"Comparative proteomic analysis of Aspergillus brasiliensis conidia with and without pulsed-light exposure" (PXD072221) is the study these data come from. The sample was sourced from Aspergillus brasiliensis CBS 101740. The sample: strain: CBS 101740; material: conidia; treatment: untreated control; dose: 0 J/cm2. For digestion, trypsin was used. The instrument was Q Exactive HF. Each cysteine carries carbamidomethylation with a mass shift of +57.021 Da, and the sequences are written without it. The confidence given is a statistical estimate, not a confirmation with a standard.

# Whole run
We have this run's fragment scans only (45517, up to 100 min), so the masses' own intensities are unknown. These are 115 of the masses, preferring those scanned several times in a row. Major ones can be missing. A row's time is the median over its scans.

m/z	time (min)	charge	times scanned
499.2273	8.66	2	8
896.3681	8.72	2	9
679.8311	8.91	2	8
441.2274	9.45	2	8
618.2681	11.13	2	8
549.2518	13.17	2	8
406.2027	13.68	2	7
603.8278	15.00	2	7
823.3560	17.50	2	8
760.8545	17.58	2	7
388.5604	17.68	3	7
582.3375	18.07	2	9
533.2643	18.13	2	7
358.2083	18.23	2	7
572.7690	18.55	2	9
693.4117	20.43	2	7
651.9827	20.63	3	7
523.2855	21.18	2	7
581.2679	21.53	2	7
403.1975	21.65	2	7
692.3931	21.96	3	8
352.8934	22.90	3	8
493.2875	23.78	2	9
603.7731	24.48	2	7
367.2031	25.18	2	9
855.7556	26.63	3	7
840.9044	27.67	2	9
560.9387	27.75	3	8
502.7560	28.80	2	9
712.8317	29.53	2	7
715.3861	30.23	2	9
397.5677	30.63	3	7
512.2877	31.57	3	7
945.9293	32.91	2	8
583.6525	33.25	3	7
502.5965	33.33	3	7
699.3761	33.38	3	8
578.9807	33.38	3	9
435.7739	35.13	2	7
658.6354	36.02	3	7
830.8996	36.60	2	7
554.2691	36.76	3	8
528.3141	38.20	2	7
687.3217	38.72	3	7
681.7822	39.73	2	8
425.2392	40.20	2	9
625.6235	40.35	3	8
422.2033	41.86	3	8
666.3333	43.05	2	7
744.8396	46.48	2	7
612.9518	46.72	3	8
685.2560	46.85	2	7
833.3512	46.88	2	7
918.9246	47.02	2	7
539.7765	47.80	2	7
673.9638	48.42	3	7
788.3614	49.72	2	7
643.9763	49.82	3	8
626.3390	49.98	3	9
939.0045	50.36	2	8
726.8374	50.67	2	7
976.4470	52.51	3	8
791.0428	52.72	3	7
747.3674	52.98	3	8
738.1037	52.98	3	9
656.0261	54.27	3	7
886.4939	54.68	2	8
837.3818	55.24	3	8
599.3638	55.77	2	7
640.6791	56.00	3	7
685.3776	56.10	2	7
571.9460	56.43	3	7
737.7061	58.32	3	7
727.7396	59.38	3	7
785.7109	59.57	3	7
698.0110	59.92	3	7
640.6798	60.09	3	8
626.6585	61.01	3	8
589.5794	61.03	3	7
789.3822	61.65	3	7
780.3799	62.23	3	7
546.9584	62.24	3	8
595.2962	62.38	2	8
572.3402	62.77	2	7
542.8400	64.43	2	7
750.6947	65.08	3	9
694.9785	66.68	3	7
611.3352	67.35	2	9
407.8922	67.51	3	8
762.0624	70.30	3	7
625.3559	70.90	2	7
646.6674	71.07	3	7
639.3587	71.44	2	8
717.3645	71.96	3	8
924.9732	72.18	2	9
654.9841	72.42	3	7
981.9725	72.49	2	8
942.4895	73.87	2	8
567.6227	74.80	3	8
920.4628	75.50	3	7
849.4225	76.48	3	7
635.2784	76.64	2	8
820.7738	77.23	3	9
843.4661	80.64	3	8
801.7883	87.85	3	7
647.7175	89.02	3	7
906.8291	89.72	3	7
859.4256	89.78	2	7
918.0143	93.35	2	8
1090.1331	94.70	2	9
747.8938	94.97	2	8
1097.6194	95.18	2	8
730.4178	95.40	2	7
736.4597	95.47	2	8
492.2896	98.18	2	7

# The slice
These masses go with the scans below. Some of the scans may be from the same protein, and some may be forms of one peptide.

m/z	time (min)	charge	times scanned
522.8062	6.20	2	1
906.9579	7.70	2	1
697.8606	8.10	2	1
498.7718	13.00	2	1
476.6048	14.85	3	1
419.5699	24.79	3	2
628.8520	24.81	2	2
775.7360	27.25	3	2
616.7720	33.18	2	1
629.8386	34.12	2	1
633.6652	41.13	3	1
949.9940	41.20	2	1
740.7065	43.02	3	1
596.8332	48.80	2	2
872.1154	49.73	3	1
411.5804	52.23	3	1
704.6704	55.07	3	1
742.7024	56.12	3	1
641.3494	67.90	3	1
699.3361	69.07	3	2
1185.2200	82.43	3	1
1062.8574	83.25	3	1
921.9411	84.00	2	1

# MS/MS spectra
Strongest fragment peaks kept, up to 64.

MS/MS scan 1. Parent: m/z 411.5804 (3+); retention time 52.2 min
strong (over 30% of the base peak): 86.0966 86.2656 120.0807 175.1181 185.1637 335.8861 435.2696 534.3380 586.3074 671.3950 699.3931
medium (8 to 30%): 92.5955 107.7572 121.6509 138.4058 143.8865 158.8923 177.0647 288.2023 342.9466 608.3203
Peak assignments: none
Ranked matches: unassigned

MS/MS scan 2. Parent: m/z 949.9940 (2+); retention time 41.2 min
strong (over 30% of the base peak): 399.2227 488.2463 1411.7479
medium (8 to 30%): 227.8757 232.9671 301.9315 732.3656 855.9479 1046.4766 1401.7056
Peak assignments: 488.2463 is y4, 1046.4766 is y9, 1401.7056 is y12 +LNK, 399.2227 is b4, 1411.7479 is b13
Ranked matches: {"LVDAVLNKNESLDPESR": 0.90}

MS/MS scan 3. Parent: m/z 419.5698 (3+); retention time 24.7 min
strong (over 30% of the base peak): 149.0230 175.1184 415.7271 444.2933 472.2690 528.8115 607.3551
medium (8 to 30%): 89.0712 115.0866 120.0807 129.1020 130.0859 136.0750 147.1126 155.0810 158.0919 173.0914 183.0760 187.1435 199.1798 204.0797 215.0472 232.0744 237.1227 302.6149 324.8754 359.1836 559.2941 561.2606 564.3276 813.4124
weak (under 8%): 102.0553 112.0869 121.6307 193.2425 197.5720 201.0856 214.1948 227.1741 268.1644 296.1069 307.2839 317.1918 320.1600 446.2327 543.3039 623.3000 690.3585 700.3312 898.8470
Peak assignments: 175.1184 is y1 +R, 317.1918 is y3 +AA, 446.2327 is y4 +E, 561.2606 is y5 +D, 359.1836 is y6^2 +R, 415.7271 is y7^2 +L, 472.2690 is y8^2 +I, 528.8115 is y9^2 +I, 564.3276 is y10^2 +A, 201.0856 is b2 +EA, 158.0919 is y1-NH3, 700.3312 is y6-NH3, 813.4124 is y7-NH3, 183.0760 is b2-H2O, 102.0553 is a1, 173.0914 is a2, 199.1798 is internal II-CO, 227.1741 is internal II, 112.0869 is imm(R-NH3)
Ranked matches: {"EAIILRDEAAR": 0.99}

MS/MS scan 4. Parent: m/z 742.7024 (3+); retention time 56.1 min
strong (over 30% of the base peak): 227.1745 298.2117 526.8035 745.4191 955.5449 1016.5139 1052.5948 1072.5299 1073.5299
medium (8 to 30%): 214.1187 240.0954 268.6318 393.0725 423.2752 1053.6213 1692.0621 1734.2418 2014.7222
Peak assignments: 745.4191 is y7, 955.5449 is y9 +PL, 1052.5948 is y10 +P, 526.8035 is y10^2, 214.1187 is internal AAA
Ranked matches: {"QTDEATEAAADAPPLATPLSTR": 0.60}

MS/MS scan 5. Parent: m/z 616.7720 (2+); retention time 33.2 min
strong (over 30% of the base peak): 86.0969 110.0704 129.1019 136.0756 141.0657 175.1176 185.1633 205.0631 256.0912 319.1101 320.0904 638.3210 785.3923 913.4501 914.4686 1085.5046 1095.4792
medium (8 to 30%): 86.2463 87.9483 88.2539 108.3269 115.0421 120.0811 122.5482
Peak assignments: 175.1176 is y1 +R, 638.3210 is y5, 785.3923 is y6 +F, 913.4501 is y8 +GA, 1085.5046 is y10 +GD, 205.0631 is b2 +M[+15.9949]G, 320.0904 is b3 +D, 141.0657 is b2-CH4SO, 256.0912 is b3-CH4SO, 120.0811 is imm(F), 136.0756 is imm(Y)
Ranked matches: {"M[+15.9949]GDGAFSNVYR": 0.99}

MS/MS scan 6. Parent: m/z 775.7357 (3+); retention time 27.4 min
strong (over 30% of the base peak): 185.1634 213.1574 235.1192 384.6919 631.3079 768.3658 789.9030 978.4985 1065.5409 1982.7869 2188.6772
Peak assignments: 631.3079 is y5, 768.3658 is y6 +H, 978.4985 is y8 +PI, 1065.5409 is y9 +S, 213.1574 is b2 +LV, 185.1634 is a2
Ranked matches: {"LVTPHAEPTTNVSPIHAEQQR": 0.90}

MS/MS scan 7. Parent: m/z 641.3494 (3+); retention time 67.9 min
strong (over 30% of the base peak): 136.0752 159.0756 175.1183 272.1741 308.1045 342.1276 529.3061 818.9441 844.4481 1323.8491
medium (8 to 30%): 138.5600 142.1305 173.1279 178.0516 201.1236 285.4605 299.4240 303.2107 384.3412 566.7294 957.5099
Peak assignments: 175.1183 is y1 +R, 303.2107 is y2 +K, 529.3061 is y4 +PE, 844.4481 is y7 +TVD, 159.0756 is b2 +SA, 342.1276 is internal DPE
Ranked matches: {"SAQDLISHLLTVDPEKR": 0.90}

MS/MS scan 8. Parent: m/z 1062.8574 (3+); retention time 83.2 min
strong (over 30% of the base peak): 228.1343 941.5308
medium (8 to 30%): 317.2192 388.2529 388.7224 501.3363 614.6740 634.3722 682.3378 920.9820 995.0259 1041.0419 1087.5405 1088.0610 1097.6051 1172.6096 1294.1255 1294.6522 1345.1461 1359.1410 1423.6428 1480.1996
Peak assignments: 317.2192 is y3 +GLK, 388.2529 is y4 +A, 501.3363 is y5 +L, 941.5308 is y9, 1097.6051 is y11 +GV, 920.9820 is y17^2, 1087.5405 is y19^2 +WF, 1172.6096 is y21^2 +GL, 1294.1255 is y23^2 +NE, 1480.1996 is y26^2 +NEE, 228.1343 is b2 +NL
Ranked matches: {"NLNEENEGLWFTREELDGVPEDVLAGLK": 0.90}

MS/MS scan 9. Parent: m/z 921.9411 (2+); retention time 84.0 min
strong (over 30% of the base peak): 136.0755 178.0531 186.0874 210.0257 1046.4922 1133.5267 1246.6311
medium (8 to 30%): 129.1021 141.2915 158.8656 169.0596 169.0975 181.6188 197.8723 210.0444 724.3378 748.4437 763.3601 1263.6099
Peak assignments: 763.3601 is y6, 1046.4922 is y8 +PW, 1133.5267 is y9 +S, 186.0874 is b2 +GQ, 129.1021 is y1-H2O, 169.0596 is b2-NH3, 136.0755 is imm(Y)
Ranked matches: {"GQYTFLSPWWDDISK": 0.90}

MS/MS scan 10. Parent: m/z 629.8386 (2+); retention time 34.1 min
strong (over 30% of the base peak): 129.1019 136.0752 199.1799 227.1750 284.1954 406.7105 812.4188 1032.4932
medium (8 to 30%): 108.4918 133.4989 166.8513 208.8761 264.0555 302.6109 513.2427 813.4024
Peak assignments: 812.4188 is y7, 406.7105 is y7^2, 1032.4932 is y9 +GY, 227.1750 is b2 +LL, 284.1954 is b3 +G, 199.1799 is a2, 136.0752 is imm(Y)
Ranked matches: {"LLGYPNHAAFR": 0.90}

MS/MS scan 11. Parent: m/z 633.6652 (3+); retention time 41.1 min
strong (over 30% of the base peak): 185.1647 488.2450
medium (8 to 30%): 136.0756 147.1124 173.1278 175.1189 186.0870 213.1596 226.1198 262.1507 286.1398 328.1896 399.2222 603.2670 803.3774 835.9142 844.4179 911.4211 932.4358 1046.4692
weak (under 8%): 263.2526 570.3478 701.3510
The same neutral mass as scan 2, at another charge and at about the same time. The peaks in common include scan 2's b4, y4 and y9.
Peak assignments: 175.1189 is y1 +R, 262.1507 is y2 +S, 488.2450 is y4 +PE, 603.2670 is y5 +D, 803.3774 is y7 +SL, 932.4358 is y8 +E, 1046.4692 is y9 +N, 701.3510 is y12^2 +LNK, 213.1596 is b2 +LV, 328.1896 is b3 +D, 399.2222 is b4 +A, 185.1647 is a2, 286.1398 is internal VDA
Ranked matches: {"LVDAVLNKNESLDPESR": 0.99}

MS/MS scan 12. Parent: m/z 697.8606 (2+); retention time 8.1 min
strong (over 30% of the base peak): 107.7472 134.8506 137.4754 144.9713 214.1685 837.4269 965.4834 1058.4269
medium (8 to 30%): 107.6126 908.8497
Peak assignments: 837.4269 is y8, 965.4834 is y10 +GA
Ranked matches: {"TTNLGAPSHAAQAR": 0.60}

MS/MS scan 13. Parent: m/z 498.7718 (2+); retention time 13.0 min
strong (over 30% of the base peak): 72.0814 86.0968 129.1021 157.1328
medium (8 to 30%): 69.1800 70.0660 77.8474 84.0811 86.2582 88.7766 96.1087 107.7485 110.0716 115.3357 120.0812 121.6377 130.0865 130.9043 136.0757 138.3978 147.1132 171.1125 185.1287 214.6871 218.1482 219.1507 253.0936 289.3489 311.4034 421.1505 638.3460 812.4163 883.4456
Peak assignments: 147.1132 is y1 +K, 218.1482 is y2 +A, 638.3460 is y6, 812.4163 is y8 +SS, 883.4456 is y9 +A, 185.1287 is b2 +IA, 129.1021 is y1-H2O, 130.0865 is y1-NH3, 157.1328 is a2, 171.1125 is internal VA, 72.0814 is imm(V), 84.0811 is imm(K-NH3), 86.0968 is imm(L/I), 136.0757 is imm(Y)
Ranked matches: {"IASSTGYVAK": 0.99}

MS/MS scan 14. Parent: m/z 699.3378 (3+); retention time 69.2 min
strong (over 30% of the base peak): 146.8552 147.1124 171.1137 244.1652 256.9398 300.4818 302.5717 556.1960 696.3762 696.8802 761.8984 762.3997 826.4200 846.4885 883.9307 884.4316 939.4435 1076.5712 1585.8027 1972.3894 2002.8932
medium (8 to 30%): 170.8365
Peak assignments: 147.1124 is y1 +K, 244.1652 is y2 +P, 846.4885 is y7, 1076.5712 is y9 +TE, 696.3762 is y12^2 +TTL, 761.8984 is y13^2 +M, 826.4200 is y14^2 +E, 883.9307 is y15^2 +D, 939.4435 is y16-NH3^2, 556.1960 is b6-H2O, 171.1137 is internal LG, 696.8802 is y12^2 M+1, 762.3997 is y13^2 M+1, 884.4316 is y15^2 M+1
Ranked matches: {"GGSQDEMTTLTEFLGREPK": 0.90}

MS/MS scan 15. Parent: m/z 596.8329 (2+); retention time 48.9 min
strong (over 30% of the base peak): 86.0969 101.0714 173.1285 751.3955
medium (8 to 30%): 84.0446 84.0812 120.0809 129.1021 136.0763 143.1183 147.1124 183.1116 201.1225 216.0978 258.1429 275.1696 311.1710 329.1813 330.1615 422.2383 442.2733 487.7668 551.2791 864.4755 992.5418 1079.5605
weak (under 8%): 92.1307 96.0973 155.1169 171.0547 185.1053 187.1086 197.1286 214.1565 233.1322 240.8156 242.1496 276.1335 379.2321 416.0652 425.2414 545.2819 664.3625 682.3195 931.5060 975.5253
Peak assignments: 147.1124 is y1 +K, 275.1696 is y2 +Q, 422.2383 is y3 +F, 551.2791 is y4 +E, 664.3625 is y5 +I, 751.3955 is y6 +S, 864.4755 is y7 +I, 992.5418 is y8 +Q, 1079.5605 is y9 +S, 201.1225 is b2 +LS, 329.1813 is b3 +Q, 129.1021 is y1-H2O, 258.1429 is y2-NH3, 487.7668 is y8-H2O^2, 183.1116 is b2-H2O, 311.1710 is b3-H2O, 425.2414 is b4-NH3, 173.1285 is a2, 216.0978 is internal SQ, 242.1496 is internal QI, 276.1335 is internal FQ, 84.0446 is imm(E-H2O), 84.0812 is imm(K-NH3), 86.0969 is imm(L/I), 101.0714 is imm(Q), 120.0809 is imm(F)
Ranked matches: {"LSQISIEFQK": 0.99}

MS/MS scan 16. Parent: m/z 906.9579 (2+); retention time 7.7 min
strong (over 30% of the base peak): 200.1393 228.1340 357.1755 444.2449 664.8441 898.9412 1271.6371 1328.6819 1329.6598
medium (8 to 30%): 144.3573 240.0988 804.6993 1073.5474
Peak assignments: 444.2449 is y4, 1073.5474 is y10, 1328.6819 is y13 +GPT, 664.8441 is y13^2, 228.1340 is b2 +NL, 357.1755 is b3 +E, 200.1393 is a2
Ranked matches: {"NLEQGPTGSTQQKPAEK": 0.90}

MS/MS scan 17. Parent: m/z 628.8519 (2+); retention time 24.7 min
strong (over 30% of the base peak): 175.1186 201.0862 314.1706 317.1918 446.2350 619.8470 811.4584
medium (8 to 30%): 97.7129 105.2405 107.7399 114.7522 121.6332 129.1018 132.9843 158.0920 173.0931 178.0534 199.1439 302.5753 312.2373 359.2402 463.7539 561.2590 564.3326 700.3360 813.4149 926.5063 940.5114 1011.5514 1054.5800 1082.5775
Same neutral mass as scan 3, in a different charge state and at about the same time. Shared peaks include that scan's b2, y1, y3, y4, y5 and y10^2.
Peak assignments: 175.1186 is y1 +R, 317.1918 is y3 +AA, 446.2350 is y4 +E, 561.2590 is y5 +D, 564.3326 is y10^2, 201.0862 is b2 +EA, 314.1706 is b3 +I, 811.4584 is b7, 940.5114 is b8 +E, 1011.5514 is b9 +A, 1082.5775 is b10 +A, 158.0920 is y1-NH3, 700.3360 is y6-NH3, 813.4149 is y7-NH3, 926.5063 is y8-NH3, 463.7539 is y8-NH3^2, 173.0931 is a2, 1054.5800 is a10, 619.8470 is parent-H2O^2
Ranked matches: {"EAIILRDEAAR": 0.99}

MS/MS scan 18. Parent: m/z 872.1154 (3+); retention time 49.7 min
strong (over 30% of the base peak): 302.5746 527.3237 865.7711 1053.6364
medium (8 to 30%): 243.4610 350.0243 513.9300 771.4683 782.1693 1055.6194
Peak assignments: 771.4683 is y9, 1053.6364 is y12 +PGK, 527.3237 is y12^2, 865.7711 is parent-NH3^3
Ranked matches: {"QPGDEDKVDEGEFIPGKGAGGIGVIK as its M+2 isotope": 0.60}

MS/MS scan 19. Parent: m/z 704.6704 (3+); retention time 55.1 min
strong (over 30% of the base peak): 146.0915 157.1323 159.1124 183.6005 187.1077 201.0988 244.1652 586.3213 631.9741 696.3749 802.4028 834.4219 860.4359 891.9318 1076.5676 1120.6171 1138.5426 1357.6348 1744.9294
Relative to scan 14, this peptide measures about 16.00 Da heavier. Shared peaks include that scan's y2, y9 and y12^2. Shifted by that mass, divided by the ion's charge: that scan's y14^2 to 834.4219, y15^2 to 891.9318.
Peak assignments: 244.1652 is y2 +PK, 187.1077 is y3^2 +E, 586.3213 is y5 +GR, 1076.5676 is y9, 696.3749 is y12^2 +TTL, 834.4219 is y14^2 +EM[+15.9949], 891.9318 is y15^2 +D
Ranked matches: {"GGSQDEM[+15.9949]TTLTEFLGREPK": 0.90}

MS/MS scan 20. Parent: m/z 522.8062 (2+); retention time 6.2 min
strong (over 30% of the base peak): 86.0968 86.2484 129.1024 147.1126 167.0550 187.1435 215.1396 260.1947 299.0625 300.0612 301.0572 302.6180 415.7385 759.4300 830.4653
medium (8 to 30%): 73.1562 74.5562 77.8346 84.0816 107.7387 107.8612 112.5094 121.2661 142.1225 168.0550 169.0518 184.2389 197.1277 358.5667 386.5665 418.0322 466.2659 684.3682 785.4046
Peak assignments: 147.1126 is y1 +K, 260.1947 is y2 +I, 759.4300 is y7, 830.4653 is y8 +A, 415.7385 is y8^2, 466.2659 is y9^2 +T, 215.1396 is b2 +LT, 785.4046 is b8, 129.1024 is y1-H2O, 197.1277 is b2-H2O, 187.1435 is a2, 84.0816 is imm(K-NH3), 86.0968 is imm(L/I)
Ranked matches: {"LTAGGQKEIK": 0.99}

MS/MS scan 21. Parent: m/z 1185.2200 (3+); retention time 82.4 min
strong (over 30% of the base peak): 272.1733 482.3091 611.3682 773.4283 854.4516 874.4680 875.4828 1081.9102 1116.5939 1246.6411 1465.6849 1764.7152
Peak assignments: 272.1733 is y2 +PR, 482.3091 is y4 +PL, 773.4283 is y6 +YQ, 874.4680 is y7 +T, 1116.5939 is y9 +EI
Ranked matches: {"GANPSTAFQSALN[+0.9840]PLNEDYDEAEEITYQPLPR as its M+2 isotope": 0.15, "GAN[+0.9840]PSTAFQSALNPLNEDYDEAEEITYQPLPR as its M+2 isotope": 0.15, "GANPSTAFQSALNPLN[+0.9840]EDYDEAEEITYQPLPR as its M+2 isotope": 0.15}

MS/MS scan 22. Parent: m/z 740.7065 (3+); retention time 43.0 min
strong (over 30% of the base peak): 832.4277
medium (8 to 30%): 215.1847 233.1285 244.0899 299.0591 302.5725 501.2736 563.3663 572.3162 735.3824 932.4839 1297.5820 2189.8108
Peak assignments: 501.2736 is y5, 572.3162 is y6 +A, 735.3824 is y7 +Y, 832.4277 is y8 +P, 932.4839 is b8
Ranked matches: {"KTQQLDAFAADQAPYAPASAR": 0.90}

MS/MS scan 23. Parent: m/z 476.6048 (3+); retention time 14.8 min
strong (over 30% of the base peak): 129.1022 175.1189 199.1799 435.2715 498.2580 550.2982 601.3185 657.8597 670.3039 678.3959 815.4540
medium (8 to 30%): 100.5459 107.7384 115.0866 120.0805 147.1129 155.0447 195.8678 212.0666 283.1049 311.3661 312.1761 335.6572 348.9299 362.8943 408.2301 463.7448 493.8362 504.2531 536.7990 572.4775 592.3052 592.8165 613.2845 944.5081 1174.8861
Peak assignments: 175.1189 is y1 +R, 435.2715 is y3 +FI, 550.2982 is y4 +D, 678.3959 is y5 +K, 815.4540 is y6 +H, 408.2301 is y6^2, 536.7990 is y8^2 +KE, 601.3185 is y9^2 +E, 657.8597 is y10^2 +L, 463.7448 is y7-H2O^2, 199.1799 is a2, 120.0805 is imm(F)
Ranked matches: {"LLEKEHKDFIR": 0.99}

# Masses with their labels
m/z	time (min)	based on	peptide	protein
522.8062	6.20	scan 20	LTAGGQKEIK	Peptidase M3A/M3B catalytic domain-containing protein (A0A1L9UL03)
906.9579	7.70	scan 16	NLEQGPTGSTQQKPAEK	FK506-binding protein (A0A1L9V1Y0)
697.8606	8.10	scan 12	TTNLGAPSHAAQAR (uncertain)	Protein kinase domain-containing protein (A0A1L9UMA7), if the peptide is right
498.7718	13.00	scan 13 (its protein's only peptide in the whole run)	IASSTGYVAK	Oxysterol binding protein (A0A1L9UWP9) (rests on one peptide)
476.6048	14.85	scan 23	LLEKEHKDFIR	Peptidase M3A/M3B catalytic domain-containing protein (A0A1L9UL03)
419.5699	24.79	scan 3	EAIILRDEAAR	Peptidase M3A/M3B catalytic domain-containing protein (A0A1L9UL03)
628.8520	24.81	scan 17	EAIILRDEAAR	Peptidase M3A/M3B catalytic domain-containing protein (A0A1L9UL03)
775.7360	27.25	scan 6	LVTPHAEPTTNVSPIHAEQQR	Protein kinase domain-containing protein (A0A1L9UMA7)
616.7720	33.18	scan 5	M[+15.9949]GDGAFSNVYR	Protein kinase domain-containing protein (A0A1L9UMA7)
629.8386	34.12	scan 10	LLGYPNHAAFR	Peptidase M3A/M3B catalytic domain-containing protein (A0A1L9UL03)
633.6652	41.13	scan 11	LVDAVLNKNESLDPESR	Peptidase M3A/M3B catalytic domain-containing protein (A0A1L9UL03)
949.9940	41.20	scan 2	LVDAVLNKNESLDPESR	Peptidase M3A/M3B catalytic domain-containing protein (A0A1L9UL03)
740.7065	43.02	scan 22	KTQQLDAFAADQAPYAPASAR	Protein kinase domain-containing protein (A0A1L9UMA7)
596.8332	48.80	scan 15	LSQISIEFQK	Peptidase M3A/M3B catalytic domain-containing protein (A0A1L9UL03)
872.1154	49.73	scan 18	QPGDEDKVDEGEFIPGKGAGGIGVIK as its M+2 isotope (uncertain)	Protein kinase domain-containing protein (A0A1L9UMA7), if the peptide is right
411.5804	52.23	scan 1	unassigned	-
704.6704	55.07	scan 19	GGSQDEM[+15.9949]TTLTEFLGREPK	Peptidase M3A/M3B catalytic domain-containing protein (A0A1L9UL03)
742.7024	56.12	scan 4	QTDEATEAAADAPPLATPLSTR (uncertain)	Protein kinase domain-containing protein (A0A1L9UMA7), if the peptide is right
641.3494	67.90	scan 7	SAQDLISHLLTVDPEKR	Protein kinase domain-containing protein (A0A1L9UMA7)
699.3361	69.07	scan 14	GGSQDEMTTLTEFLGREPK	Peptidase M3A/M3B catalytic domain-containing protein (A0A1L9UL03)
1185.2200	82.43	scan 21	GANPSTAFQSALN[+0.9840]PLNEDYDEAEEITYQPLPR as its M+2 isotope (only a guess)	Protein kinase domain-containing protein (A0A1L9UMA7), if the peptide is right
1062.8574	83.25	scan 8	NLNEENEGLWFTREELDGVPEDVLAGLK	Peptidase M3A/M3B catalytic domain-containing protein (A0A1L9UL03)
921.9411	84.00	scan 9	GQYTFLSPWWDDISK	Protein kinase domain-containing protein (A0A1L9UMA7)

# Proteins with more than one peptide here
- Scans 2, 3, 8, 10, 11, 14, 15, 17, 19, 20 and 23: 8 peptides of Peptidase M3A/M3B catalytic domain-containing protein (ASPBRDRAFT_54188, A0A1L9UL03). These scans cover residues 112-128, 130-140, 161-198, 250-271, 294-303 and 687-705 of its 716 residues.
- Scans 5, 6, 7, 9 and 22: 5 peptides of Protein kinase domain-containing protein (ASPBRDRAFT_124368, A0A1L9UMA7). These scans cover residues 19-39, 111-121, 367-398 and 434-454 of its 633 residues. Scans 4, 12, 18 and 21 may belong here too.